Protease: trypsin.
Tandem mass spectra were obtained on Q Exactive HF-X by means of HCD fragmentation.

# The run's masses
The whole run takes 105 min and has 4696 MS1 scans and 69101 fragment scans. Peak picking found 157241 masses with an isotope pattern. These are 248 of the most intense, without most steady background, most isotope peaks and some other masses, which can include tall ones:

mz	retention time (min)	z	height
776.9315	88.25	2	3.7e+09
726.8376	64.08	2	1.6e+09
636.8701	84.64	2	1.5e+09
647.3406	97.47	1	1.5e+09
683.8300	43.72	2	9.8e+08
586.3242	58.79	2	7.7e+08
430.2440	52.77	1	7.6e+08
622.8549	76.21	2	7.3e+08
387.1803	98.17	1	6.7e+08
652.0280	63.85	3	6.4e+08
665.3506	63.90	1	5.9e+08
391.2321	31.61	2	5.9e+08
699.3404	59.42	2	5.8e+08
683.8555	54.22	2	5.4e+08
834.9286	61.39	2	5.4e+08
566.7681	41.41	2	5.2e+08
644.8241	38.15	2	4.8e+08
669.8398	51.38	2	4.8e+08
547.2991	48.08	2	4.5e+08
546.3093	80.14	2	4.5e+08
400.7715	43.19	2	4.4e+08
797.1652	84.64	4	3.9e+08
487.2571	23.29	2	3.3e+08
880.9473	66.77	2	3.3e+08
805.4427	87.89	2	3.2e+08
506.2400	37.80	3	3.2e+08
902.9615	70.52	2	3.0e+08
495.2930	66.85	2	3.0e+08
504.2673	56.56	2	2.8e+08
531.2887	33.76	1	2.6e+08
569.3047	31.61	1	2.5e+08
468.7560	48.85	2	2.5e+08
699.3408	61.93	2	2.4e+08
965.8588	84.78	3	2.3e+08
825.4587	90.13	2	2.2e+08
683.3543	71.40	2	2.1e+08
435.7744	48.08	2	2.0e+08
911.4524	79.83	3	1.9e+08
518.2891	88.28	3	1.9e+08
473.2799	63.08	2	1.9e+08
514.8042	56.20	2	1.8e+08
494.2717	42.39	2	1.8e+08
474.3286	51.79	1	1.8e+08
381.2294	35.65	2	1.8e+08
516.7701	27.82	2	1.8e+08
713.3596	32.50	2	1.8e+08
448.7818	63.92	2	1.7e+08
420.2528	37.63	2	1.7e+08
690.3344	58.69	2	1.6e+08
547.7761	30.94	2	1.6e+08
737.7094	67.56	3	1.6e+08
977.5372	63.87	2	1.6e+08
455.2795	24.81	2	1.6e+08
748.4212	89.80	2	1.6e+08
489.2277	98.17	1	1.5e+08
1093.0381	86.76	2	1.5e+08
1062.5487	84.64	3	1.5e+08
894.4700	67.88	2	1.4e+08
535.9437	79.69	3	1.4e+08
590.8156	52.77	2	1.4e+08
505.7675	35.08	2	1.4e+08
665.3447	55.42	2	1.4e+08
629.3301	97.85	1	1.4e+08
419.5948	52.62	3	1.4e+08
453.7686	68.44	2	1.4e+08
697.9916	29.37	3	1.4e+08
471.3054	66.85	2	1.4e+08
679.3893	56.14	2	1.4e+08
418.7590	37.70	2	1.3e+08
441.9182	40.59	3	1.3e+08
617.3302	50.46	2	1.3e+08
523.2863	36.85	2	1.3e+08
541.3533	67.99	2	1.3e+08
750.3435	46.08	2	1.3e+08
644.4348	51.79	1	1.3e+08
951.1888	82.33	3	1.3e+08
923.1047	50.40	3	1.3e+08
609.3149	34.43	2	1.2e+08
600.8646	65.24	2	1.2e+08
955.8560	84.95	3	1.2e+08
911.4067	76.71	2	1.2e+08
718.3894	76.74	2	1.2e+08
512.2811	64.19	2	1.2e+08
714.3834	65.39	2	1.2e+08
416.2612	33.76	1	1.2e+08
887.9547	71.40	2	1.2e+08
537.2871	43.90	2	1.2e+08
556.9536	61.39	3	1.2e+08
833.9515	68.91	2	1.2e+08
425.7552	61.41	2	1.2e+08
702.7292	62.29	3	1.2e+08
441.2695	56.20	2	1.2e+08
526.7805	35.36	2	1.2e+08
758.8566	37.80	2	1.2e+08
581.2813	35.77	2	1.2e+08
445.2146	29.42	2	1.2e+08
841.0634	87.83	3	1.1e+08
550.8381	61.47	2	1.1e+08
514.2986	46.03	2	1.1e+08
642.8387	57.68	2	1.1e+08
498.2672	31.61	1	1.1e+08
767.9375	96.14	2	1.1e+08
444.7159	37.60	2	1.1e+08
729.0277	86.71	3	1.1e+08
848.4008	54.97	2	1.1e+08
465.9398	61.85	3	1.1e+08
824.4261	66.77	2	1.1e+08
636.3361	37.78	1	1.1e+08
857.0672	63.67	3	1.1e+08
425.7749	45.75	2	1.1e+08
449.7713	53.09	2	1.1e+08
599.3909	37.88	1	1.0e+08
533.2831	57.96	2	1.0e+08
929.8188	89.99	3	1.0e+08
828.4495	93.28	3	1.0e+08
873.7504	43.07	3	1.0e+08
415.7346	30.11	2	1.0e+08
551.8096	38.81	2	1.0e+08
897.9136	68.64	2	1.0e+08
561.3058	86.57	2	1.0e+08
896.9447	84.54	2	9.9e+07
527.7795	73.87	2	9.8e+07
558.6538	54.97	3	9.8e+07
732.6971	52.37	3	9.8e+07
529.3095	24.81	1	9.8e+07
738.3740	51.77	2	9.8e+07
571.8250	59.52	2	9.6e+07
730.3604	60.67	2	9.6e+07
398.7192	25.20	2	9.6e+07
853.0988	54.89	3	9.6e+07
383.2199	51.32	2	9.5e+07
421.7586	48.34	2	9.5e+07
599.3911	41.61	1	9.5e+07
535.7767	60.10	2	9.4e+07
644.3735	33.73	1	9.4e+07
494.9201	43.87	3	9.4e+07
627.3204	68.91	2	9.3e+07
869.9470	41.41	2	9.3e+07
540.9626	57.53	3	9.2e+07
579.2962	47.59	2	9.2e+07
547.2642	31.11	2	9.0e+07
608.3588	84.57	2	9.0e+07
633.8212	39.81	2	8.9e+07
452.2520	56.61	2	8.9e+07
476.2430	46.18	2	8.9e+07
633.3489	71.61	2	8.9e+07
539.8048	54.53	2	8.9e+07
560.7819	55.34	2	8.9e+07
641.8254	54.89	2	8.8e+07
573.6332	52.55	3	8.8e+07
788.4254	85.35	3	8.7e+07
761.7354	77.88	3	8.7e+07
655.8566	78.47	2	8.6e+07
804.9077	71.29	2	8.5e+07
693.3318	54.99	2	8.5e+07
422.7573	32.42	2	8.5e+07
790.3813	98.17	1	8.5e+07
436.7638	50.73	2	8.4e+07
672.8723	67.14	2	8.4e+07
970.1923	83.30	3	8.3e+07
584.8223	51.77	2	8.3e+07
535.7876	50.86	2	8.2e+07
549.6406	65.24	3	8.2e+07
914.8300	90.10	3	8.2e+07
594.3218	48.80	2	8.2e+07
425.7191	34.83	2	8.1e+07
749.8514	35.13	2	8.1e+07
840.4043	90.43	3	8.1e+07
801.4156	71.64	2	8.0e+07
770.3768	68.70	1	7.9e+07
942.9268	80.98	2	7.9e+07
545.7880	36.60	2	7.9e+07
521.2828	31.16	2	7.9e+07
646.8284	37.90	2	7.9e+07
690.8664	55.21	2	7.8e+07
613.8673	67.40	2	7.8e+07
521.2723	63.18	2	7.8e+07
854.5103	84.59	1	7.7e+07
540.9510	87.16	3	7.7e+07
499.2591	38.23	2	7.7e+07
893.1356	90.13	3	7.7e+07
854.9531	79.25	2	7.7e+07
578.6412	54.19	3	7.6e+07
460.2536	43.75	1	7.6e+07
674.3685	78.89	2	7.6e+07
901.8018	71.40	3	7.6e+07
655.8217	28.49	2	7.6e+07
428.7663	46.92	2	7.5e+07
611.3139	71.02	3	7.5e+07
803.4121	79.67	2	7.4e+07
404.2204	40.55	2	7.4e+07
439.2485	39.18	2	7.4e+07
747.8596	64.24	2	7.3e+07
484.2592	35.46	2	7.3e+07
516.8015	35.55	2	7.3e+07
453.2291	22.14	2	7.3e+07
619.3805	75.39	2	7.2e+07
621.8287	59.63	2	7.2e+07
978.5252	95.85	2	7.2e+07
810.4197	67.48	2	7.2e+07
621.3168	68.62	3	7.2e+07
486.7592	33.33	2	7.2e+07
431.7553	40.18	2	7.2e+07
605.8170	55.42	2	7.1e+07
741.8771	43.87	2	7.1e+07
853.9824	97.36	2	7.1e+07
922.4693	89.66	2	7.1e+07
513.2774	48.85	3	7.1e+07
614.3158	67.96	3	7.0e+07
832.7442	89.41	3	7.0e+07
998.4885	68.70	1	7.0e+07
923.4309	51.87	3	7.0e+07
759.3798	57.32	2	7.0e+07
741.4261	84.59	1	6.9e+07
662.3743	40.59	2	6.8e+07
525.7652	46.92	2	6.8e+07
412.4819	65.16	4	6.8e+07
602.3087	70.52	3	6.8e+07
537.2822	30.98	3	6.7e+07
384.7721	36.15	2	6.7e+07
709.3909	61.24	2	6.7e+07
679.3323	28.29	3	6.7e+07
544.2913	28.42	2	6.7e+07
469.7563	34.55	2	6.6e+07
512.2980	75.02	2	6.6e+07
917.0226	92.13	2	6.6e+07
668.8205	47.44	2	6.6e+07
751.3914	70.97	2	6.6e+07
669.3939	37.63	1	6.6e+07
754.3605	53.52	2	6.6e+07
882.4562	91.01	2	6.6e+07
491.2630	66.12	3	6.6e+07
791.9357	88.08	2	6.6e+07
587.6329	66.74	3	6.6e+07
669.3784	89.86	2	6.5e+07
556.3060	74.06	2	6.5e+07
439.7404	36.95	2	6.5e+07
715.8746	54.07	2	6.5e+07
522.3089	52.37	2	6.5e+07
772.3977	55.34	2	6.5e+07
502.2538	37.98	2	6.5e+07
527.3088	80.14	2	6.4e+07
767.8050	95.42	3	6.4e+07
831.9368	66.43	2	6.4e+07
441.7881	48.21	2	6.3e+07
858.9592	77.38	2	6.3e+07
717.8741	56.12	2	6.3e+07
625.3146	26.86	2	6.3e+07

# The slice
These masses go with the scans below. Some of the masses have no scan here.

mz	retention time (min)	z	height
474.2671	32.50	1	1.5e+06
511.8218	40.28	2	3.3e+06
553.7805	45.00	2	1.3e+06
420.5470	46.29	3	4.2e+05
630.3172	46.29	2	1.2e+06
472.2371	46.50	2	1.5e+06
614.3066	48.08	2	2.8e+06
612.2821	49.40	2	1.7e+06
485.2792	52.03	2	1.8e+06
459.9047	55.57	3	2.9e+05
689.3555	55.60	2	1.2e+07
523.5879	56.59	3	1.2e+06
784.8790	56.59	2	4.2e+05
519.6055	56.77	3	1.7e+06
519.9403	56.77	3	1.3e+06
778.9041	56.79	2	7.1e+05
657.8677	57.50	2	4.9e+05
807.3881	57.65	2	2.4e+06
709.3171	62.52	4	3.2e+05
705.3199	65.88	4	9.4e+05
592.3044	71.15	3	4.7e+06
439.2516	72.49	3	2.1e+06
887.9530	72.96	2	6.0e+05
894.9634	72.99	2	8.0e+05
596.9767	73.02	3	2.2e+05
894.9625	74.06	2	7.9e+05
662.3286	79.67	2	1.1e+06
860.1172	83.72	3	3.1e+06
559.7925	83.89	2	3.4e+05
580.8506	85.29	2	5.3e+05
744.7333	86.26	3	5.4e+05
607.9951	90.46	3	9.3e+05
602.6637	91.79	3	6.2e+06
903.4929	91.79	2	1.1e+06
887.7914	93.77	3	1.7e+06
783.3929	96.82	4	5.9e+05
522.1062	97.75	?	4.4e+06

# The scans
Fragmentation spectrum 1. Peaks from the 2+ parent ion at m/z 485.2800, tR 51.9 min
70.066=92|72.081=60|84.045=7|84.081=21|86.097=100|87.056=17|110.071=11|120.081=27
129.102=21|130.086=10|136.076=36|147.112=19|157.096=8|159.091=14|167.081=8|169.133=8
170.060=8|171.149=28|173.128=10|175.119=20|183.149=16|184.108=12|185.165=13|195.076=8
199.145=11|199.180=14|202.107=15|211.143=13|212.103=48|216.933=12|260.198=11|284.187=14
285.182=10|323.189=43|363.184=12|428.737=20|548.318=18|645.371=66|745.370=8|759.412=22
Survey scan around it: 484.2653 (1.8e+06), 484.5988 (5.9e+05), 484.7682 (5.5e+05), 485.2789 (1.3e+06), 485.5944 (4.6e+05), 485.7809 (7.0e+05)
Identified fragments:
| m/z | ion |
|---|---|
| 175.119 | y1+ +R |
| 548.318 | y4+ +PLY |
| 645.371 | y5+ +P |
| 323.189 | y5++ |
| 759.412 | y6+ +N |
| 428.737 | y7++ +P |
| 211.143 | b2+ +LP |
| 183.149 | a2+ |
| 184.108 | int(PN-CO) |
| 212.103 | int(PN) |
| 70.066 | Imm-P |
| 86.097 | Imm-L/I |
| 87.056 | Imm-N |
| 136.076 | Imm-Y |
Best candidate: LPNPPLYR
Confidence: good, 85%

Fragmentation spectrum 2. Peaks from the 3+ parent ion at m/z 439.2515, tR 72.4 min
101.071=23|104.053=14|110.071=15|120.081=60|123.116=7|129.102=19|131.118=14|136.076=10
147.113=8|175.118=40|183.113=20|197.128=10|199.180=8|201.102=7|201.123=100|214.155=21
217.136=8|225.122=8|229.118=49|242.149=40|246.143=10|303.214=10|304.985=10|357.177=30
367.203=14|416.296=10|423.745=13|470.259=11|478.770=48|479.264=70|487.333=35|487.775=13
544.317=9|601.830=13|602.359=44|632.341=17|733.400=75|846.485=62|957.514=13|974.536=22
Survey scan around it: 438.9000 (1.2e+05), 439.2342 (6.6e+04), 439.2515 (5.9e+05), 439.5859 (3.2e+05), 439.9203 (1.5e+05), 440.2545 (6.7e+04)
Identified fragments:
| m/z | ion |
|---|---|
| 147.113 | y1+ +K |
| 303.214 | y2+ +R |
| 602.359 | y5+ +LEG |
| 974.536 | y9+ |
| 487.775 | y9++ |
| 242.149 | b2+ +QL |
| 129.102 | y1-H2O+ |
| 957.514 | y9-NH3+ |
| 478.770 | y9-H2O++ |
| 225.122 | b2-NH3+ |
| 101.071 | a1+ |
| 214.155 | a2+ |
Best candidate: QLVTDGVLEGRK with an M+1 precursor
Confidence: fair, 70%

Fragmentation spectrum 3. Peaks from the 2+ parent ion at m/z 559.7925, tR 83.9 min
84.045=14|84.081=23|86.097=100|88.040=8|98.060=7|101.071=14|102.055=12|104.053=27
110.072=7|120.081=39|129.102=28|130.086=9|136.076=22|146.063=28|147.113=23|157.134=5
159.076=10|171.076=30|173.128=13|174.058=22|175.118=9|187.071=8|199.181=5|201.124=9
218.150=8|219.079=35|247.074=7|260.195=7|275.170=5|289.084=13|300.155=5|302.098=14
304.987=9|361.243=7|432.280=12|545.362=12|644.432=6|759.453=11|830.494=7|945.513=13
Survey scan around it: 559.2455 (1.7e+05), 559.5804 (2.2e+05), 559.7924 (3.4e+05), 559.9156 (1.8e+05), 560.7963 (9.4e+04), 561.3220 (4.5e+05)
Identified fragments:
| m/z | ion |
|---|---|
| 147.113 | y1+ +K |
| 260.195 | y2+ +L |
| 361.243 | y3+ +T |
| 432.280 | y4+ +A |
| 545.362 | y5+ +L |
| 644.432 | y6+ +V |
| 759.453 | y7+ +D |
| 830.494 | y8+ +A |
| 945.513 | y9+ +D |
| 174.058 | b1+ +(+42.01)-M |
| 289.084 | b2+ +D |
| 129.102 | y1-H2O+ |
| 130.086 | y1-NH3+ |
| 146.063 | a1+ |
| 159.076 | int(DA-CO) |
| 187.071 | int(DA) |
| 302.098 | int(DAD) |
| 84.081 | Imm-K-NH3 |
| 86.097 | Imm-L/I |
| 88.040 | Imm-D |
| 104.053 | Imm-M |
Best candidate: (+42.01)-MDADVLATLK
Confidence: firm, 99%

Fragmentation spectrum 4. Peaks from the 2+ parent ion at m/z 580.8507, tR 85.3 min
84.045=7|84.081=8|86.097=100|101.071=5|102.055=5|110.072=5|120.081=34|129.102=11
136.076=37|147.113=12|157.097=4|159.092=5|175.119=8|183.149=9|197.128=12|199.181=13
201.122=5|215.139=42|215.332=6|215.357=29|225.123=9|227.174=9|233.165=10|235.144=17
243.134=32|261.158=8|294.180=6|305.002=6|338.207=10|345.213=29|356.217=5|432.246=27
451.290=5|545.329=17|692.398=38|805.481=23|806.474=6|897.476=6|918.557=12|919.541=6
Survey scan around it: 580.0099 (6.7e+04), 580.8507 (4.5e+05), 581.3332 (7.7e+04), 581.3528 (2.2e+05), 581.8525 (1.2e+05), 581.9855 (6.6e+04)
Identified fragments:
| m/z | ion |
|---|---|
| 147.113 | y1+ +K |
| 345.213 | y3+ +PT |
| 432.246 | y4+ +S |
| 545.329 | y5+ +L |
| 692.398 | y6+ +F |
| 805.481 | y7+ +L |
| 918.557 | y8+ +L |
| 243.134 | b2+ +EL |
| 356.217 | b3+ +L |
| 129.102 | y1-H2O+ |
| 225.123 | b2-H2O+ |
| 338.207 | b3-H2O+ |
| 451.290 | b4-H2O+ |
| 102.055 | a1+ |
| 215.139 | a2+ |
| 199.181 | int(LL-CO) |
| 201.122 | int(LS) |
| 227.174 | int(LL) |
| 233.165 | int(LF-CO) |
| 261.158 | int(LF) |
| 84.045 | Imm-E-H2O |
| 84.081 | Imm-K-NH3 |
| 86.097 | Imm-L/I |
| 120.081 | Imm-F |
Best candidate: ELLLFLSPTK
Confidence: firm, 99%

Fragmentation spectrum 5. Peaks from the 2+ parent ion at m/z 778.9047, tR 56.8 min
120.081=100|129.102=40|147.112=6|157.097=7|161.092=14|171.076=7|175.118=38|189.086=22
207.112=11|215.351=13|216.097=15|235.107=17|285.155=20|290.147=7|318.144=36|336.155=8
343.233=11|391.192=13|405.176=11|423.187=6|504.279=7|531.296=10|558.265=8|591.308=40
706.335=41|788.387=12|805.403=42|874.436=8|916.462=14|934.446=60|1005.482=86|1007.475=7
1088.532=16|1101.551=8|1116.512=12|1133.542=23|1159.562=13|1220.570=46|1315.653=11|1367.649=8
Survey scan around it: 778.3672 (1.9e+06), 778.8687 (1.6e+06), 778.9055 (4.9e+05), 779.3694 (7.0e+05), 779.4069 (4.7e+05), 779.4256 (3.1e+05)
Identified fragments:
| m/z | ion |
|---|---|
| 175.118 | y1+ +R |
| 531.296 | y4+ +LGW |
| 788.387 | y6+ +PC(+57.02) |
| 1088.532 | y9+ +GDK |
| 1159.562 | y10+ +A |
| 157.097 | b2+ +GV |
| 285.155 | b3+ +Q |
| 129.102 | a2+ |
Best candidate: GVQLAGDKPC(+57.02)LGWR
Confidence: good, 90%

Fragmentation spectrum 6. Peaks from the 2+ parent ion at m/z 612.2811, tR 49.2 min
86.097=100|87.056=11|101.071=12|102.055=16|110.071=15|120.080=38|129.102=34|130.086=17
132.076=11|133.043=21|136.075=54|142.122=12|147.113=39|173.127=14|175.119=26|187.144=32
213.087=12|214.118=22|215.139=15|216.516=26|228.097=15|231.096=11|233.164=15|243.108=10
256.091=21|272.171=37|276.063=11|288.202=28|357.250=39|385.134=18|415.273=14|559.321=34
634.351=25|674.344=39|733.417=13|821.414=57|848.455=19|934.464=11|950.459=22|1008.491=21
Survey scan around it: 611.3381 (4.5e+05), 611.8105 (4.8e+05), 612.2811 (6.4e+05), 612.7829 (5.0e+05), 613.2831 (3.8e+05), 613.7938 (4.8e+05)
Identified fragments:
| m/z | ion |
|---|---|
| 175.119 | y1+ +R |
| 272.171 | y2+ +P |
| 559.321 | y5+ +SSI |
| 674.344 | y6+ +D |
| 821.414 | y7+ +F |
| 950.459 | y8+ +E |
| 256.091 | b3-H2O+ |
| 385.134 | b4-H2O+ |
| 86.097 | Imm-L/I |
| 102.055 | Imm-E |
| 120.080 | Imm-F |
Best candidate: DGTEFDSSIPR
Confidence: firm, 99%

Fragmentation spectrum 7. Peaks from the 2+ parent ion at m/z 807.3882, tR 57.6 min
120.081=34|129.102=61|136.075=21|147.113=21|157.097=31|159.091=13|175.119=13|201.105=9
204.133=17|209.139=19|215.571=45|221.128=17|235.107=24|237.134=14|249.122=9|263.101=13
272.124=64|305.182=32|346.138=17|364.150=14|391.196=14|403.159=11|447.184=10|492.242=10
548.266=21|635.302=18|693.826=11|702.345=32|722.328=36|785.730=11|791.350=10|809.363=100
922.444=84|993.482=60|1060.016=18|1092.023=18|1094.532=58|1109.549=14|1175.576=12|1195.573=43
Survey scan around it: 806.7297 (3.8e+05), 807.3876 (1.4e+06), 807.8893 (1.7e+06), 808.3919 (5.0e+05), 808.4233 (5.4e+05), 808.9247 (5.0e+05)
Identified fragments:
| m/z | ion |
|---|---|
| 147.113 | y1+ +K |
| 204.133 | y2+ +G |
| 305.182 | y3+ +T |
| 548.266 | y5+ +NE |
| 635.302 | y6+ +S |
| 722.328 | y7+ +S |
| 809.363 | y8+ +S |
| 922.444 | y9+ +L |
| 993.482 | y10+ +A |
| 1094.532 | y11+ +T |
| 1195.573 | y12+ +T |
| 157.097 | b2+ +GV |
| 272.124 | b3+ +D |
| 791.350 | y8-H2O+ |
| 129.102 | a2+ |
| 221.128 | int(FT-CO) |
| 235.107 | int(DF-CO) |
| 249.122 | int(FT) |
| 263.101 | int(DF) |
| 346.138 | int(DFT-H2O) |
| 364.150 | int(DFT) |
| 120.081 | Imm-F |
Best candidate: GVDFTTALSSSNETGK
Confidence: firm, 99%

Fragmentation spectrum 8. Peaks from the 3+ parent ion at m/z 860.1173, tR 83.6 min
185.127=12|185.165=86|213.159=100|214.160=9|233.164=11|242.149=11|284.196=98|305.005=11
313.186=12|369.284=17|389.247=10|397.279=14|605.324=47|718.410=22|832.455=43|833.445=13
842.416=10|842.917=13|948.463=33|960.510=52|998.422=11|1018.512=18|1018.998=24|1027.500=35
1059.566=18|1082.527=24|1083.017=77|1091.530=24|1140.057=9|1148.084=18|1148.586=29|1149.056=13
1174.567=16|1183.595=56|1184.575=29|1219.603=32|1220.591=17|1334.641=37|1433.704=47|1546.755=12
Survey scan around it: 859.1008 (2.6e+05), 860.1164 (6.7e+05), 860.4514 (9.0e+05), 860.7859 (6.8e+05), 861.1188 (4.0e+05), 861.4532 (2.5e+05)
Identified fragments:
| m/z | ion |
|---|---|
| 389.247 | y3+ +TLR |
| 605.324 | y5+ +SE |
| 718.410 | y6+ +I |
| 832.455 | y7+ +N |
| 960.510 | y8+ +Q |
| 1059.566 | y9+ +V |
| 1219.603 | y10+ +C(+57.02) |
| 1334.641 | y11+ +D |
| 1433.704 | y12+ +V |
| 842.416 | y14++ +HI |
| 948.463 | y16++ +PD |
| 1027.500 | y18++ +GT |
| 1091.530 | y19++ +Q |
| 1148.084 | y20++ +I |
| 1183.595 | y21++ +A |
| 213.159 | b2+ +IV |
| 284.196 | b3+ +A |
| 397.279 | b4+ +I |
| 1018.512 | y18-H2O++ |
| 1018.998 | y18-NH3++ |
| 1082.527 | y19-H2O++ |
| 1083.017 | y19-NH3++ |
| 1174.567 | y21-H2O++ |
| 185.165 | a2+ |
| 369.284 | a4+ |
| 185.127 | int(AI) |
| 242.149 | int(IQ) |
| 313.186 | int(AIQ) |
| 842.917 | y14++ isotope |
| 1148.586 | y20++ isotope |
Best candidate: IVAIQGTPDHIVDC(+57.02)VQNISETLR
Confidence: firm, 99%

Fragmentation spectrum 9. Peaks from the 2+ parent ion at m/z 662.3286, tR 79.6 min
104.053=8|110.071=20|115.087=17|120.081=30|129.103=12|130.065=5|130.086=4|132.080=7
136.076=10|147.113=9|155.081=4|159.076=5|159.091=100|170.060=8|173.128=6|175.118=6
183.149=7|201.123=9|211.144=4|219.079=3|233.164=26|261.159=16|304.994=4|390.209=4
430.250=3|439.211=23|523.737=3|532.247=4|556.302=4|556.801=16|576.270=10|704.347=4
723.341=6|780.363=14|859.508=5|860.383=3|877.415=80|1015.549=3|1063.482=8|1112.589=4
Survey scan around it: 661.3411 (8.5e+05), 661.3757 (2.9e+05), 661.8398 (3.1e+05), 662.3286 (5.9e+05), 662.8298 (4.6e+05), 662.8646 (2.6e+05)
Identified fragments:
| m/z | ion |
|---|---|
| 175.118 | y1+ +R |
| 390.209 | y3+ +NT |
| 576.270 | y5+ +GE |
| 723.341 | y6+ +F |
| 780.363 | y7+ +G |
| 877.415 | y8+ +P |
| 439.211 | y8++ |
| 532.247 | y9++ +W |
| 261.159 | b2+ +FL |
| 860.383 | y8-NH3+ |
| 523.737 | y9-NH3++ |
| 233.164 | a2+ |
| 155.081 | int(PG) |
| 120.081 | Imm-F |
| 159.091 | Imm-W |
Best candidate: FLWPGFGENTR
Confidence: firm, 99%

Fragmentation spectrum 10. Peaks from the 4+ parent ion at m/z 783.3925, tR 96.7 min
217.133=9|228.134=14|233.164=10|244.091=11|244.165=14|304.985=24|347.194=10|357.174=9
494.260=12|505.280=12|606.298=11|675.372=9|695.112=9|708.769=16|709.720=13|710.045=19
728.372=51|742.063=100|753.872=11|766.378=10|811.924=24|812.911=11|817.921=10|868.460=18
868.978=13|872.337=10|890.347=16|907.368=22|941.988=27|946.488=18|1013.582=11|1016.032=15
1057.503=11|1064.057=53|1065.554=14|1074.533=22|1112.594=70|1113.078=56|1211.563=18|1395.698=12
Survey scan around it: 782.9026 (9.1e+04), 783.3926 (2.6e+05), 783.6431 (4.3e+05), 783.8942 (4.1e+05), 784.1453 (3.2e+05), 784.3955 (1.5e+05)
Identified fragments:
| m/z | ion |
|---|---|
| 347.194 | y3+ +AEK |
| 494.260 | y4+ +F |
| 728.372 | y6+ +PH |
| 946.488 | y8+ +AF |
| 1074.533 | y9+ +Q |
| 606.298 | y10++ +H |
| 1395.698 | y12+ +AL |
| 811.924 | y14++ +VQ |
| 868.460 | y15++ +L |
| 941.988 | y16++ +F |
| 1064.057 | y18++ +PF |
| 709.720 | y18+++ |
| 1112.594 | y19++ +P |
| 742.063 | y19+++ |
| 228.134 | b2+ +IN |
| 357.174 | b3+ +E |
| 907.368 | b8+ |
| 1057.503 | y9-NH3+ |
| 753.872 | y13-NH3++ |
| 890.347 | b8-NH3+ |
| 244.091 | int(NE) |
| 505.280 | int(PFFL) |
Best candidate: INENSDSFPPFFLVQALHQAFPHFAEK
Confidence: firm, 99%

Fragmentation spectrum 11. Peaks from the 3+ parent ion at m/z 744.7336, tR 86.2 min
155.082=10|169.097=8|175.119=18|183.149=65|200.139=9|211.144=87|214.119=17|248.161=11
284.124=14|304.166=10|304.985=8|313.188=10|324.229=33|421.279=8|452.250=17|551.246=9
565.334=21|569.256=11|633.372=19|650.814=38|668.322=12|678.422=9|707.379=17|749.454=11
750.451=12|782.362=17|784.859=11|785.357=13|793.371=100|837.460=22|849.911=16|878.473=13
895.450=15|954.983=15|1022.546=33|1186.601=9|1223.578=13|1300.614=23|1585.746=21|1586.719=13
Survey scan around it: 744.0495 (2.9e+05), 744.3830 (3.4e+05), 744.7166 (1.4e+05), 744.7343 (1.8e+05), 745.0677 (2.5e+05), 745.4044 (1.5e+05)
Identified fragments:
| m/z | ion |
|---|---|
| 175.119 | y1+ +R |
| 707.379 | y6+ |
| 1300.614 | y11+ |
| 650.814 | y11++ |
| 1585.746 | y14+ +PGM |
| 793.371 | y14++ |
| 849.911 | y15++ +L |
| 954.983 | y17++ +PI |
| 211.144 | b2+ +IP |
| 324.229 | b3+ +L |
| 421.279 | b4+ +P |
| 784.859 | y14-NH3++ |
| 183.149 | a2+ |
| 155.082 | int(PG) |
| 785.357 | y14-NH3++ isotope |
Best candidate: IPLPILPGMPMNNHGNYVVR
Confidence: good, 90%

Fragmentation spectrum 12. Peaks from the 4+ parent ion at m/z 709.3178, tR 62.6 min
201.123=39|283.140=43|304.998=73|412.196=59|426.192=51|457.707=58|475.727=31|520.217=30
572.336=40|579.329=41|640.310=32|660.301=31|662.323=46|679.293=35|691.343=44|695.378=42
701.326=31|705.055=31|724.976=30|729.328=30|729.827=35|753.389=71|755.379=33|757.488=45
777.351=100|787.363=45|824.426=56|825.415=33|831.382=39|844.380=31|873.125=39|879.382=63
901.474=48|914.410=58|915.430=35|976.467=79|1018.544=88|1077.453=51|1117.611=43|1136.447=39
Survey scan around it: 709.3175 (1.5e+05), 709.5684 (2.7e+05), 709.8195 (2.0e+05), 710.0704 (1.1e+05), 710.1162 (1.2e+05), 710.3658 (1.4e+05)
Identified fragments:
| m/z | ion |
|---|---|
| 662.323 | y5+ |
| 777.351 | y6+ +D |
| 914.410 | y7+ +H |
| 457.707 | y7++ |
| 520.217 | b4+ |
| 426.192 | b7++ +PPH |
| 475.727 | b8++ +V |
| 729.328 | b12++ |
| 879.382 | b15++ +DNA |
| 724.976 | b18+++ +YHD |
| 640.310 | b11-H2O++ |
| 705.055 | precursor-NH3++++ |
| 729.827 | b12++ isotope |
Best candidate: RSEM(+15.99)PPHVFSIC(+57.02)DNAYHDMLQDR
Confidence: good, 90%

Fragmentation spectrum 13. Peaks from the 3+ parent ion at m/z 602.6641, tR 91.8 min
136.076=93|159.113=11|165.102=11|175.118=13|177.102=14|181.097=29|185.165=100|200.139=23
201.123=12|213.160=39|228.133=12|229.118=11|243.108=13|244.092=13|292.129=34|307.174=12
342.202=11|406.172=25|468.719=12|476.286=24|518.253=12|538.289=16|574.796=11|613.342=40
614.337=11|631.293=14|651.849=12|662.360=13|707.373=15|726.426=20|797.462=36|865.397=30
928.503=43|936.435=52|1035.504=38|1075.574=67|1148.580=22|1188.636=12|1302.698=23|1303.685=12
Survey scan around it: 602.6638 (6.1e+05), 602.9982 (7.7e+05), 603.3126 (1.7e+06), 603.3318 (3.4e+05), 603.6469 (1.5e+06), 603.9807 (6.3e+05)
Identified fragments:
| m/z | ion |
|---|---|
| 175.118 | y1+ +R |
| 476.286 | y4+ +SLT |
| 613.342 | y5+ +H |
| 307.174 | y5++ |
| 726.426 | y6+ +I |
| 797.462 | y7+ +A |
| 928.503 | y8+ +M |
| 1075.574 | y9+ +F |
| 538.289 | y9++ |
| 1302.698 | y11+ +NI |
| 651.849 | y11++ |
| 213.160 | b2+ +LV |
| 707.373 | y12-NH3++ |
| 185.165 | a2+ |
| 200.139 | int(NI-CO) |
| 201.123 | int(SL) |
| 228.133 | int(NI) |
| 243.108 | int(QN) |
| 292.129 | int(YQ) |
| 406.172 | int(YQN) |
| 136.076 | Imm-Y |
Best candidate: LVYQNIFMAIHSLTR
Confidence: firm, 99%

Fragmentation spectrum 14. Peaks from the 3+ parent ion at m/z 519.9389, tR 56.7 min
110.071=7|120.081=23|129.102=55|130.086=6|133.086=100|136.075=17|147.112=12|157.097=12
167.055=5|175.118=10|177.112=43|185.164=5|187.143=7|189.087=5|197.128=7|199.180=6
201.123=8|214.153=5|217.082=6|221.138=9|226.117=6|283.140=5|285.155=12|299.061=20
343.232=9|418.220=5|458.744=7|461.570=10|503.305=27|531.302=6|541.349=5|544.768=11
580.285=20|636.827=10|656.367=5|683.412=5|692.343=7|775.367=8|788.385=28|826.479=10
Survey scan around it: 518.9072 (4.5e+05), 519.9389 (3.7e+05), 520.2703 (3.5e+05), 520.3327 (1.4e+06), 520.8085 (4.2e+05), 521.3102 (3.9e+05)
Identified fragments:
| m/z | ion |
|---|---|
| 175.118 | y1+ +R |
| 418.220 | y3+ +GW |
| 531.302 | y4+ +L |
| 788.385 | y6+ +PC(+57.02) |
| 458.744 | y7++ +K |
| 544.768 | y9++ +GD |
| 580.285 | y10++ +A |
| 636.827 | y11++ +L |
| 157.097 | b2+ +GV |
| 285.155 | b3+ +Q |
| 692.343 | y12-NH3++ |
| 129.102 | a2+ |
Best candidate: GVQLAGDKPC(+57.02)LGWR with an M+1 precursor
Confidence: firm, 99%

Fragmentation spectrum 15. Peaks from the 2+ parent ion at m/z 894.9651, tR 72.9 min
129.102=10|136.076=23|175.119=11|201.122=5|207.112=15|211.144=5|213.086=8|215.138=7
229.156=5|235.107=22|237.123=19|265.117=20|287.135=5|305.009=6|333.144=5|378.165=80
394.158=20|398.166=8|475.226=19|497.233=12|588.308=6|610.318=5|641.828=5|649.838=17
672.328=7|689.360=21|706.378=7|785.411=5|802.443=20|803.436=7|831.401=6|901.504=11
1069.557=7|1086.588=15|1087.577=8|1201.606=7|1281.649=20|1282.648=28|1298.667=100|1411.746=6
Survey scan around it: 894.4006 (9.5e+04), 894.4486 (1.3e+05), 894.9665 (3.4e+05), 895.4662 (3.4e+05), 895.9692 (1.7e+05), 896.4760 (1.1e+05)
Identified fragments:
| m/z | ion |
|---|---|
| 175.119 | y1+ +R |
| 475.226 | y4+ +GNE |
| 689.360 | y6+ +TI |
| 802.443 | y7+ +I |
| 901.504 | y8+ +V |
| 1086.588 | y10+ +GQ |
| 1298.667 | y12+ +PD |
| 649.838 | y12++ |
| 1411.746 | y13+ +L |
| 706.378 | y13++ |
| 235.107 | b2+ +AY |
| 378.165 | b3+ +E(+14.02) |
| 1201.606 | b11+ |
| 287.135 | y2-NH3+ |
| 672.328 | y6-NH3+ |
| 785.411 | y7-NH3+ |
| 1069.557 | y10-NH3+ |
| 1281.649 | y12-NH3+ |
| 207.112 | a2+ |
| 211.144 | int(LP) |
| 213.086 | int(PD) |
| 215.138 | int(IT) |
| 398.166 | int(PDGQ) |
| 497.233 | int(PDGQV) |
| 610.318 | int(PDGQVI) |
| 136.076 | Imm-Y |
| 1282.648 | y12-NH3+ isotope |
Best candidate: AYE(+14.02)LPDGQVITIGNER
Confidence: good, 90%

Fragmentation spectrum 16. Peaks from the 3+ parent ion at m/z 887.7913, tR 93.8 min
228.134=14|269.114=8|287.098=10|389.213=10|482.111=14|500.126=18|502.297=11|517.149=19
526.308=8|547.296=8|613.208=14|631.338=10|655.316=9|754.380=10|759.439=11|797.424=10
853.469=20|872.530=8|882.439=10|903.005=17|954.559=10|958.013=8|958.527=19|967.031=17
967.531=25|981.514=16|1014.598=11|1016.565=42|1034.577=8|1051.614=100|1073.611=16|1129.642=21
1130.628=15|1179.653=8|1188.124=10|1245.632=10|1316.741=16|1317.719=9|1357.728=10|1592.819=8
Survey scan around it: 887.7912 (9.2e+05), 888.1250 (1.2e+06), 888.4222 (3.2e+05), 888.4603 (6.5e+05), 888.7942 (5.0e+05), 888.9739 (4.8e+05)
Identified fragments:
| m/z | ion |
|---|---|
| 389.213 | y3+ +NQK |
| 502.297 | y4+ +L |
| 631.338 | y5+ +E |
| 954.559 | y8+ +PLL |
| 1051.614 | y9+ +P |
| 526.308 | y9++ |
| 1316.741 | y11+ +HK |
| 853.469 | y14++ +LFE |
| 903.005 | y15++ +V |
| 967.031 | y16++ +Q |
| 1016.565 | y17++ +V |
| 1130.628 | y19++ +DI |
| 287.098 | b3+ +NGD |
| 517.149 | b5+ +DD |
| 1034.577 | y9-NH3+ |
| 958.527 | y16-NH3++ |
| 1179.653 | y20-NH3++ |
| 500.126 | b5-NH3+ |
| 613.208 | b6-NH3+ |
| 228.134 | int(VQ) |
| 967.531 | y16++ isotope |
Best candidate: NGDDDIVQVLFEHKPPLLELNQK
Confidence: good, 90%

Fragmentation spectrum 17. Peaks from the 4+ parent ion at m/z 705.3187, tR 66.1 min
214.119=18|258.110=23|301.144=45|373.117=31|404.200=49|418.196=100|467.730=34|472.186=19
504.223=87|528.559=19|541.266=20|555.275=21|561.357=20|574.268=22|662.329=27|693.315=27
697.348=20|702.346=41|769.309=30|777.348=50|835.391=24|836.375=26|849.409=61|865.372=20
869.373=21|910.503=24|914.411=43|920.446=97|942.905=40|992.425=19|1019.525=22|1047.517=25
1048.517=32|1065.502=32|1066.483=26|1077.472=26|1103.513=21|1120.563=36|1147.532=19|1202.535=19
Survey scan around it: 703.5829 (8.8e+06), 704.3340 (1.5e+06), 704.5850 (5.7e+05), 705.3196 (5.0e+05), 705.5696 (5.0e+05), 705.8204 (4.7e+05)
Relative to scan 12, this peptide measures about 16.00 Da lighter. Shared peaks include scan 12's y5+, y6+ and y7+. Moved by the same mass, divided by the ion's charge: scan 12's b4+ to 504.223, b8++ to 467.730.
Identified fragments:
| m/z | ion |
|---|---|
| 418.196 | y3+ +QDR |
| 662.329 | y5+ +ML |
| 777.348 | y6+ +D |
| 914.411 | y7+ +H |
| 1077.472 | y8+ +Y |
| 769.309 | y12++ |
| 869.373 | y14++ +SI |
| 942.905 | y15++ +F |
| 992.425 | y16++ +V |
| 504.223 | b4+ |
| 301.144 | b5++ +P |
| 835.391 | b7+ +PH |
| 467.730 | b8++ +V |
| 541.266 | b9++ +F |
Best candidate: RSEMPPHVFSIC(+57.02)DNAYHDMLQDR
Confidence: firm, 99%

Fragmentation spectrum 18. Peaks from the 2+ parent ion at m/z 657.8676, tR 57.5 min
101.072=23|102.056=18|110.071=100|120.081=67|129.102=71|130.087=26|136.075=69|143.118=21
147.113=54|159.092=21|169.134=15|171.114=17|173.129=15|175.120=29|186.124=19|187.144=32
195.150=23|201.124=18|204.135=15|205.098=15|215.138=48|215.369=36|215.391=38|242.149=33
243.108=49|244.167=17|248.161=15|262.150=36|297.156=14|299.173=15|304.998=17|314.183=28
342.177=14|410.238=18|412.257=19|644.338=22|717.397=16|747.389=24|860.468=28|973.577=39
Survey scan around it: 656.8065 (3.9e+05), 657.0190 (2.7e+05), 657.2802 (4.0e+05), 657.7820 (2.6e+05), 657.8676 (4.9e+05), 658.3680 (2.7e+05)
Identified fragments:
| m/z | ion |
|---|---|
| 147.113 | y1+ +K |
| 747.389 | y7+ |
| 860.468 | y8+ +L |
| 243.108 | b3+ +AGN |
| 342.177 | b4+ +V |
| 129.102 | y1-H2O+ |
| 130.087 | y1-NH3+ |
| 101.072 | a2+ |
| 314.183 | a4+ |
| 102.056 | Imm-E |
Best candidate: AGNVLLTEDGVVK
Confidence: good, 90%

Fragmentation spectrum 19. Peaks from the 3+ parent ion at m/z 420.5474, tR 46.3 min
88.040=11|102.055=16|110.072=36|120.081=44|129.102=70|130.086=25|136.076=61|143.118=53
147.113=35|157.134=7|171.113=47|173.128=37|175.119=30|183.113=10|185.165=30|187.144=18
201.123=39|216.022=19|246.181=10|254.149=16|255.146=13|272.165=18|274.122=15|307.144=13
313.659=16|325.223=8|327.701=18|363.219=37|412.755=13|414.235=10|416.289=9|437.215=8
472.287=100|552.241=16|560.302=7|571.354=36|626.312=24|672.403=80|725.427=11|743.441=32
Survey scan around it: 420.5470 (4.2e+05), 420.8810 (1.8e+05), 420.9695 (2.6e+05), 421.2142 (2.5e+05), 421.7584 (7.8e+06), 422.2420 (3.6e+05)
Identified fragments:
| m/z | ion |
|---|---|
| 147.113 | y1+ +K |
| 246.181 | y2+ +V |
| 173.128 | y3++ +V |
| 416.289 | y4+ +A |
| 437.215 | b4+ |
| 552.241 | b5+ +D |
| 129.102 | y1-H2O+ |
| 130.086 | y1-NH3+ |
| 88.040 | Imm-D |
| 102.055 | Imm-E |
| 110.072 | Imm-H |
| 136.076 | Imm-Y |
Best candidate: HGEIDYEAVVK
Confidence: firm, 99%

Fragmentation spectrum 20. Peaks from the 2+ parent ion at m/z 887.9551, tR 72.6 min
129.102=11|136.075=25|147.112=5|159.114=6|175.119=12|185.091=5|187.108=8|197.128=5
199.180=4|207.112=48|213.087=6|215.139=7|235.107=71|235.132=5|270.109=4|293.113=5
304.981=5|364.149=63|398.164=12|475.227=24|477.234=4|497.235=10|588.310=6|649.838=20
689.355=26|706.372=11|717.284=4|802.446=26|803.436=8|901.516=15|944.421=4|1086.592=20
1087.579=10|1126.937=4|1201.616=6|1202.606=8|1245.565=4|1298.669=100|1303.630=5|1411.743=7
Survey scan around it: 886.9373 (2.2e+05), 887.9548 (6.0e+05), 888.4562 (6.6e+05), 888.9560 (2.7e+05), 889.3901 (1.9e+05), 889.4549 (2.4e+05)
Compared with scan 15, the neutral mass is about 14.02 Da lighter. The peaks in common include scan 15's y6+, y7+, y8+, y10+, y12+, y12++, y13+ and y13++. Moved by the same mass: scan 15's b3+ to 364.149.
Identified fragments:
| m/z | ion |
|---|---|
| 175.119 | y1+ +R |
| 475.227 | y4+ +GNE |
| 588.310 | y5+ +I |
| 689.355 | y6+ +T |
| 802.446 | y7+ +I |
| 901.516 | y8+ +V |
| 1086.592 | y10+ +GQ |
| 1201.616 | y11+ +D |
| 1298.669 | y12+ +P |
| 649.838 | y12++ |
| 1411.743 | y13+ +L |
| 706.372 | y13++ |
| 235.107 | b2+ +AY |
| 364.149 | b3+ +E |
| 477.234 | b4+ +L |
| 207.112 | a2+ |
| 185.091 | int(PD-CO) |
| 197.128 | int(IT-H2O) |
| 213.087 | int(PD) |
| 215.139 | int(IT) |
| 270.109 | int(PDG) |
| 293.113 | int(YE) |
| 398.164 | int(PDGQ) |
| 497.235 | int(PDGQV) |
| 136.075 | Imm-Y |
Best candidate: AYELPDGQVITIGNER
Confidence: firm, 99%

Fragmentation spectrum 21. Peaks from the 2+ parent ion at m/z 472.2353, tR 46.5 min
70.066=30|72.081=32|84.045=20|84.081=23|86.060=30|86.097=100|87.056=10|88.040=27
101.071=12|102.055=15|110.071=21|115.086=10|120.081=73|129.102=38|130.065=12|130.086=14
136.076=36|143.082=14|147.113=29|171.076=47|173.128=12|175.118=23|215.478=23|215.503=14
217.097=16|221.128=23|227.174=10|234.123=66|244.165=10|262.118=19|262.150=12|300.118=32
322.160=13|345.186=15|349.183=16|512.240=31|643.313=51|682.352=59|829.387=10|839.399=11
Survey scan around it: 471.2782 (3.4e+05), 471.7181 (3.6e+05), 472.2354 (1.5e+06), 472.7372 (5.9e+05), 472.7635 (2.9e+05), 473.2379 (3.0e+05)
Identified fragments:
| m/z | ion |
|---|---|
| 175.118 | y1+ +R |
| 262.150 | y2+ +S |
| 349.183 | y3+ +S |
| 512.240 | y4+ +Y |
| 682.352 | y6+ +GL |
| 262.118 | b2+ +NF |
| 87.056 | a1+ |
| 234.123 | a2+ |
| 86.097 | Imm-L/I |
| 120.081 | Imm-F |
| 136.076 | Imm-Y |
Best candidate: NFGLYSSR
Confidence: firm, 99%

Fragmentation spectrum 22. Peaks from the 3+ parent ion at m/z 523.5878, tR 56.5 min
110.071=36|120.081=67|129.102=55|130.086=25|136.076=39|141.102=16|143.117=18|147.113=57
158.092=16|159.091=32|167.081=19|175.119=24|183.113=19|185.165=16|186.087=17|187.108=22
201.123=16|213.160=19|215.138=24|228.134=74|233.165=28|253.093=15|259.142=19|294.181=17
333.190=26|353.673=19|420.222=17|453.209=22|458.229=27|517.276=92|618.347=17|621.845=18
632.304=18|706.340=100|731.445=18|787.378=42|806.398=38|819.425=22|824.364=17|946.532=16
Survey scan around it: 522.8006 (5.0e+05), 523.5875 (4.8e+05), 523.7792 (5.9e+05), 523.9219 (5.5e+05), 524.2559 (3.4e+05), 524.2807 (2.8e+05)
Identified fragments:
| m/z | ion |
|---|---|
| 147.113 | y1+ +K |
| 333.190 | y2+ +W |
| 420.222 | y3+ +S |
| 517.276 | y4+ +P |
| 259.142 | y4++ |
| 632.304 | y5+ +D |
| 824.364 | b7+ |
| 129.102 | y1-H2O+ |
| 130.086 | y1-NH3+ |
| 110.071 | Imm-H |
| 159.091 | Imm-W |
Best candidate: IWHDNTGLDPSWK
Confidence: good, 95%

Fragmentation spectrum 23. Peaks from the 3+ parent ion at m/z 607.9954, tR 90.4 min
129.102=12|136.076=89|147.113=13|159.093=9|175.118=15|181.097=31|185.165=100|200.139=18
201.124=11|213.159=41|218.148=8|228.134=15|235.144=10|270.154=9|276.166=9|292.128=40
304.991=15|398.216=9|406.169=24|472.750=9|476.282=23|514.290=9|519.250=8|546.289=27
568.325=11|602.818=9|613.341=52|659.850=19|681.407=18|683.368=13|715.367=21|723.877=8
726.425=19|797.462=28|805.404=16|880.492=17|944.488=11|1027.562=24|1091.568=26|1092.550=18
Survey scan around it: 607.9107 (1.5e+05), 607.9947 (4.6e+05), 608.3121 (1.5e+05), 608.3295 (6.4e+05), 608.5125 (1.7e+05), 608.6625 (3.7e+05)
Against scan 13, this peptide measures about 15.99 Da heavier. The peaks in common include scan 13's b2+, y1+, y4+, y5+, y6+ and y7+. Shifted by that mass, divided by the ion's charge: scan 13's y8+ to 944.488, y9+ to 1091.568, y9++ to 546.289, y11++ to 659.850.
Identified fragments:
| m/z | ion |
|---|---|
| 175.118 | y1+ +R |
| 276.166 | y2+ +T |
| 476.282 | y4+ +SL |
| 613.341 | y5+ +H |
| 726.425 | y6+ +I |
| 797.462 | y7+ +A |
| 944.488 | y8+ +M(+15.99) |
| 472.750 | y8++ |
| 1091.568 | y9+ +F |
| 546.289 | y9++ |
| 659.850 | y11++ +NI |
| 723.877 | y12++ +Q |
| 805.404 | y13++ +Y |
| 213.159 | b2+ +LV |
| 1027.562 | y9-CH4SO+ |
| 514.290 | y9-CH4SO++ |
| 715.367 | y12-NH3++ |
| 185.165 | a2+ |
| 200.139 | int(NI-CO) |
| 201.124 | int(SL) |
| 228.134 | int(NI) |
| 292.128 | int(YQ) |
| 406.169 | int(YQN) |
| 136.076 | Imm-Y |
Best candidate: LVYQNIFM(+15.99)AIHSLTR
Confidence: firm, 99%

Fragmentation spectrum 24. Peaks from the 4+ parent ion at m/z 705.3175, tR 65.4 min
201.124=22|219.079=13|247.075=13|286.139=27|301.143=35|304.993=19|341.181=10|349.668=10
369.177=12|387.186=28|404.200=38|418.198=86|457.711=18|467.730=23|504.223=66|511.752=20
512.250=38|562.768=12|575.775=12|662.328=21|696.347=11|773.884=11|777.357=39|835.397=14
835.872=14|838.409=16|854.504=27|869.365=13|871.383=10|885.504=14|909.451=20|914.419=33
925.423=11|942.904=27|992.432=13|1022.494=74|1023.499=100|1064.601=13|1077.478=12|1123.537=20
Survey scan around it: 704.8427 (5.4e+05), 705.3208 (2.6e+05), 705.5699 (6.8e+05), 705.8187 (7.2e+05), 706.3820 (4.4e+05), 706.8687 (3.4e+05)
The same precursor as scan 17. Recurring here: scan 17's y3+, y5+, y6+, y7+, y8+, y14++, y15++ and y16++.
Identified fragments:
| m/z | ion |
|---|---|
| 418.198 | y3+ +QDR |
| 662.328 | y5+ +ML |
| 777.357 | y6+ +D |
| 914.419 | y7+ +H |
| 457.711 | y7++ |
| 1077.478 | y8+ +Y |
| 869.365 | y14++ |
| 942.904 | y15++ +F |
| 992.432 | y16++ +V |
| 504.223 | b4+ |
| 301.143 | b5++ +P |
| 349.668 | b6++ +P |
| 835.397 | b7+ +H |
| 467.730 | b8++ +V |
| 835.872 | b14++ |
| 871.383 | b15++ +A |
| 575.775 | b10-H2O++ |
| 201.124 | int(SI) |
| 219.079 | int(DM-CO) |
| 247.075 | int(DM) |
Best candidate: RSEMPPHVFSIC(+57.02)DNAYHDMLQDR
Confidence: firm, 99%

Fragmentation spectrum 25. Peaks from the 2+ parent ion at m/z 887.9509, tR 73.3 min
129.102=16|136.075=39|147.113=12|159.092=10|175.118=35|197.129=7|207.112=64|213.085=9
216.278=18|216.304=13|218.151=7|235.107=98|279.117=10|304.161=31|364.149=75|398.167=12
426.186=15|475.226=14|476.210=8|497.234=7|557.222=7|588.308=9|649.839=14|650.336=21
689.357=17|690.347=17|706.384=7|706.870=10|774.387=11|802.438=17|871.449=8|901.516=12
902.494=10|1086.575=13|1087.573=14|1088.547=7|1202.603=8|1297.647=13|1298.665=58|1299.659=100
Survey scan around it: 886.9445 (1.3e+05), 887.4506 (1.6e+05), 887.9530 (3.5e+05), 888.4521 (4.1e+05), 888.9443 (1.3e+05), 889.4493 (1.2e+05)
Same precursor as scan 20. The peaks in common include that scan's y5+, y6+, y7+, y8+, y10+, y12+, y12++ and y13++.
Identified fragments:
| m/z | ion |
|---|---|
| 175.118 | y1+ +R |
| 304.161 | y2+ +E |
| 475.226 | y4+ +GN |
| 588.308 | y5+ +I |
| 689.357 | y6+ +T |
| 802.438 | y7+ +I |
| 901.516 | y8+ +V |
| 1086.575 | y10+ +GQ |
| 1298.665 | y12+ +PD |
| 649.839 | y12++ |
| 706.384 | y13++ +L |
| 235.107 | b2+ +AY |
| 364.149 | b3+ +E |
| 207.112 | a2+ |
| 213.085 | int(PD) |
| 398.167 | int(PDGQ) |
| 497.234 | int(PDGQV) |
| 136.075 | Imm-Y |
| 650.336 | y12++ isotope |
| 1087.573 | y10+ isotope |
Best candidate: AYELPDGQVITIGNER
Confidence: firm, 99%

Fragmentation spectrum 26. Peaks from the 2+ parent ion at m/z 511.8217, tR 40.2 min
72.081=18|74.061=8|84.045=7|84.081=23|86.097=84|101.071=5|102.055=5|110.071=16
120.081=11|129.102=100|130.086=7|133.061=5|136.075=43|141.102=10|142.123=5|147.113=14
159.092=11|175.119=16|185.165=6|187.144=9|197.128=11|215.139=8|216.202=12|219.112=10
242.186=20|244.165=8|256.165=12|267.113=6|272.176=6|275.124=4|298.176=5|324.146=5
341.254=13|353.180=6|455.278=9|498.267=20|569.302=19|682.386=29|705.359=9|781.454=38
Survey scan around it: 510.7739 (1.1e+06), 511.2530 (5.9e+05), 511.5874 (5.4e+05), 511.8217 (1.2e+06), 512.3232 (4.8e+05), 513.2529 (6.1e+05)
Identified fragments:
| m/z | ion |
|---|---|
| 175.119 | y1+ +R |
| 498.267 | y4+ +PPE |
| 569.302 | y5+ +A |
| 682.386 | y6+ +I |
| 781.454 | y7+ +V |
| 455.278 | y8++ +K |
| 242.186 | b2+ +IK |
| 341.254 | b3+ +V |
| 72.081 | Imm-V |
| 84.045 | Imm-E-H2O |
| 84.081 | Imm-K-NH3 |
| 86.097 | Imm-L/I |
| 102.055 | Imm-E |
Best candidate: IKVIAPPER
Confidence: firm, 99%

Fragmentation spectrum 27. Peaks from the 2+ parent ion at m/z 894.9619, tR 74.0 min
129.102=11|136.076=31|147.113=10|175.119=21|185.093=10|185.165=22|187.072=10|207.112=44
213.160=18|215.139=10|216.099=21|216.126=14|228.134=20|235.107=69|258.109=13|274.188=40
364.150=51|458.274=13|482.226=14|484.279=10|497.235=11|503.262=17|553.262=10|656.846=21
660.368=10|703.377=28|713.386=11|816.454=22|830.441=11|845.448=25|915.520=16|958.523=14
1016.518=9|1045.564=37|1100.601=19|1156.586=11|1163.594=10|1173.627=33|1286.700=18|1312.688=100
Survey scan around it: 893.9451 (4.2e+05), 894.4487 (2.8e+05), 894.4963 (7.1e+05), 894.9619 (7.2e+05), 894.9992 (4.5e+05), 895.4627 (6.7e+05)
Relative to scan 20, this peptide measures about 14.01 Da heavier. Recurring here: that scan's b2+, b3+ and y1+. Moved by the same mass: scan 20's y6+ to 703.377, y7+ to 816.454, y8+ to 915.520, y10+ to 1100.601, y12+ to 1312.688.
Identified fragments:
| m/z | ion |
|---|---|
| 175.119 | y1+ +R |
| 703.377 | y6+ |
| 816.454 | y7+ +I |
| 915.520 | y8+ +V |
| 458.274 | y8++ |
| 1100.601 | y10+ +GQ |
| 1312.688 | y12+ +PD |
| 656.846 | y12++ |
| 713.386 | y13++ +L |
| 235.107 | b2+ +AY |
| 364.150 | b3+ +E |
| 207.112 | a2+ |
| 185.165 | int(VI-CO) |
| 213.160 | int(VI) |
| 215.139 | int(IT) |
| 228.134 | int(QV) |
| 258.109 | int(NE(+14.02)) |
| 497.235 | int(PDGQV) |
| 136.076 | Imm-Y |
Best candidate: AYELPDGQVITIGNE(+14.02)R
Confidence: good, 85%

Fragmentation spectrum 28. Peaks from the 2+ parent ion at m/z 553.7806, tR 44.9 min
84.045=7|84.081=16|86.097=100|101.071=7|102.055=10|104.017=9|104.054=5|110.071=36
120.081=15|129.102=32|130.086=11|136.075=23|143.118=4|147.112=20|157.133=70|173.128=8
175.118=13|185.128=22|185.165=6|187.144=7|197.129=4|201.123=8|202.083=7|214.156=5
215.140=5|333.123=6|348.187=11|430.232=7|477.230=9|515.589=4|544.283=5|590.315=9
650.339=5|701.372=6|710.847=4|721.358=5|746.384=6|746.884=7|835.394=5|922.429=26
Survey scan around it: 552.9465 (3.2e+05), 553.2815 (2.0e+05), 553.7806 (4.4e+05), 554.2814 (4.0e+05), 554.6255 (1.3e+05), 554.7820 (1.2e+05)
Identified fragments:
| m/z | ion |
|---|---|
| 147.112 | y1+ +K |
| 348.187 | y3+ +SN |
| 477.230 | y4+ +E |
| 590.315 | y5+ +L |
| 721.358 | y6+ +M |
| 835.394 | y7+ +N |
| 922.429 | y8+ +S |
| 185.128 | b2+ +AL |
| 129.102 | y1-H2O+ |
| 130.086 | y1-NH3+ |
| 157.133 | a2+ |
| 173.128 | int(LS-CO) |
| 201.123 | int(LS) |
| 202.083 | int(SN) |
| 333.123 | int(SNM) |
| 84.045 | Imm-E-H2O |
| 84.081 | Imm-K-NH3 |
| 86.097 | Imm-L/I |
| 102.055 | Imm-E |
| 104.054 | Imm-M |
Best candidate: ALSNMLESNK
Confidence: firm, 99%

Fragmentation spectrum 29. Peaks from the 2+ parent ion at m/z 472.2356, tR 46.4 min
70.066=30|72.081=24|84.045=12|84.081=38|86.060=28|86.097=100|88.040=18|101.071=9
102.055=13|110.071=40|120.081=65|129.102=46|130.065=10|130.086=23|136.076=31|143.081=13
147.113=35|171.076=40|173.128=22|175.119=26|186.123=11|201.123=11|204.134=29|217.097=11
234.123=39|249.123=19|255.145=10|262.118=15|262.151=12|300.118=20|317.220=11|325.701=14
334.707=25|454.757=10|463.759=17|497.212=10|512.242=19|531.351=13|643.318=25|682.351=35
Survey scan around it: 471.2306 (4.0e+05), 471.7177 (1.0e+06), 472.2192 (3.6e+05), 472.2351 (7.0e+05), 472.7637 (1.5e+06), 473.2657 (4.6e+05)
Same precursor as scan 21 and at about the same time. Shared peaks include that scan's b2+, y1+, y2+, y4+ and y6+.
Identified fragments:
| m/z | ion |
|---|---|
| 175.119 | y1+ +R |
| 262.151 | y2+ +S |
| 512.242 | y4+ +YS |
| 682.351 | y6+ +GL |
| 262.118 | b2+ +NF |
| 234.123 | a2+ |
| 86.097 | Imm-L/I |
| 120.081 | Imm-F |
| 136.076 | Imm-Y |
Best candidate: NFGLYSSR
Confidence: good, 95%

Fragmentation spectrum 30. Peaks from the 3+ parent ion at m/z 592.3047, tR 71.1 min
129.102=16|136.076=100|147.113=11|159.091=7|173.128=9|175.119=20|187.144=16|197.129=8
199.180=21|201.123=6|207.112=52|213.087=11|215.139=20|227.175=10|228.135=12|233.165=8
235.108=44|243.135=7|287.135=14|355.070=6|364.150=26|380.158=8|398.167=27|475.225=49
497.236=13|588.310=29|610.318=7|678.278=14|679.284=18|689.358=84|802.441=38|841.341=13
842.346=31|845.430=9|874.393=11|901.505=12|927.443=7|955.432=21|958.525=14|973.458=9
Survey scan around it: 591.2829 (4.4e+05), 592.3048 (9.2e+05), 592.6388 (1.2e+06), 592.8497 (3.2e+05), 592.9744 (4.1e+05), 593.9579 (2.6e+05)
The same neutral mass as scan 20, in a different charge state, but 2 min earlier. Shared peaks include scan 20's b2+, b3+, y1+, y4+, y5+, y6+, y7+ and y8+.
Identified fragments:
| m/z | ion |
|---|---|
| 175.119 | y1+ +R |
| 475.225 | y4+ +GNE |
| 588.310 | y5+ +I |
| 689.358 | y6+ +T |
| 802.441 | y7+ +I |
| 901.505 | y8+ +V |
| 235.108 | b2+ +AY |
| 364.150 | b3+ +E |
| 874.393 | b8+ |
| 973.458 | b9+ +V |
| 287.135 | y2-NH3+ |
| 207.112 | a2+ |
| 187.144 | int(IT-CO) |
| 197.129 | int(IT-H2O) |
| 213.087 | int(PD) |
| 215.139 | int(IT) |
| 228.135 | int(QV) |
| 243.135 | int(EL) |
| 398.167 | int(PDGQ) |
| 497.236 | int(PDGQV) |
| 610.318 | int(PDGQVI) |
| 136.076 | Imm-Y |
Best candidate: AYELPDGQVITIGNER
Confidence: firm, 99%

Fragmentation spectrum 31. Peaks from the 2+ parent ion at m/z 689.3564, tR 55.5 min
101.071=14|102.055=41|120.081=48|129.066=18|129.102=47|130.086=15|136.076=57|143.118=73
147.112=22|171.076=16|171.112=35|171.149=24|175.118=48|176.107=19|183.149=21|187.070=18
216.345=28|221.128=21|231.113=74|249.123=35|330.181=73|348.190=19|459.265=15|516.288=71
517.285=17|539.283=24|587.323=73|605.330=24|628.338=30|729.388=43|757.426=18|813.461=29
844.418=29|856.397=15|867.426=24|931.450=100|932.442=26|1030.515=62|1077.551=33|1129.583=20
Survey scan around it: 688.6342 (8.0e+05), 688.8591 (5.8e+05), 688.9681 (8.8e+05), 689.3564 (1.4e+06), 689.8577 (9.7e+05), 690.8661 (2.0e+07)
Identified fragments:
| m/z | ion |
|---|---|
| 175.118 | y1+ +R |
| 628.338 | y5+ |
| 729.388 | y6+ +T |
| 844.418 | y7+ +D |
| 931.450 | y8+ +S |
| 1030.515 | y9+ +V |
| 1129.583 | y10+ +V |
| 249.123 | b2+ +FT |
| 348.190 | b3+ +V |
| 231.113 | b2-H2O+ |
| 330.181 | b3-H2O+ |
| 516.288 | b5-H2O+ |
| 221.128 | a2+ |
| 102.055 | Imm-E |
| 120.081 | Imm-F |
Best candidate: FTVVSDTPENLR
Confidence: firm, 99%

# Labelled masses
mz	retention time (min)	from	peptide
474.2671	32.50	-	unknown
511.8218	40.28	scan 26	IKVIAPPER
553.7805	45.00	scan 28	ALSNMLESNK
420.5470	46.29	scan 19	HGEIDYEAVVK
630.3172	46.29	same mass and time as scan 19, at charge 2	HGEIDYEAVVK
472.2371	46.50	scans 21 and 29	NFGLYSSR
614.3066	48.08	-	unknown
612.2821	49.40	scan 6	DGTEFDSSIPR
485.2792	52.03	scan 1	LPNPPLYR
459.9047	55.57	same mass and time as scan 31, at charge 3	FTVVSDTPENLR
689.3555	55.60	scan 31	FTVVSDTPENLR
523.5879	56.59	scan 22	IWHDNTGLDPSWK
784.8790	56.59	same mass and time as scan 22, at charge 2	IWHDNTGLDPSWK
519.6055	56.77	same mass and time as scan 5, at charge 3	GVQLAGDKPC(+57.02)LGWR
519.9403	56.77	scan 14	GVQLAGDKPC(+57.02)LGWR with an M+1 precursor
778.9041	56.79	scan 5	GVQLAGDKPC(+57.02)LGWR
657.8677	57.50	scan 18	AGNVLLTEDGVVK
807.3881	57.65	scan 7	GVDFTTALSSSNETGK
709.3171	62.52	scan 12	RSEM(+15.99)PPHVFSIC(+57.02)DNAYHDMLQDR
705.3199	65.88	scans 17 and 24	RSEMPPHVFSIC(+57.02)DNAYHDMLQDR
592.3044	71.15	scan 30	AYELPDGQVITIGNER
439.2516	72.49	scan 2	QLVTDGVLEGRK with an M+1 precursor (uncertain)
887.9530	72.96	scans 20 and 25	AYELPDGQVITIGNER
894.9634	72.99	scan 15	AYE(+14.02)LPDGQVITIGNER
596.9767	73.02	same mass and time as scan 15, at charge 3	AYE(+14.02)LPDGQVITIGNER
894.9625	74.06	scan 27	AYELPDGQVITIGNE(+14.02)R
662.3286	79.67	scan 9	FLWPGFGENTR
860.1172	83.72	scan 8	IVAIQGTPDHIVDC(+57.02)VQNISETLR
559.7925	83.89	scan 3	(+42.01)-MDADVLATLK
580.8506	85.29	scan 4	ELLLFLSPTK
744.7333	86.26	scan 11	IPLPILPGMPMNNHGNYVVR
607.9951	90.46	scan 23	LVYQNIFM(+15.99)AIHSLTR
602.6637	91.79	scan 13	LVYQNIFMAIHSLTR
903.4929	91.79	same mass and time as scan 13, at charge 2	LVYQNIFMAIHSLTR
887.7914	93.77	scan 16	NGDDDIVQVLFEHKPPLLELNQK
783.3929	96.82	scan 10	INENSDSFPPFFLVQALHQAFPHFAEK
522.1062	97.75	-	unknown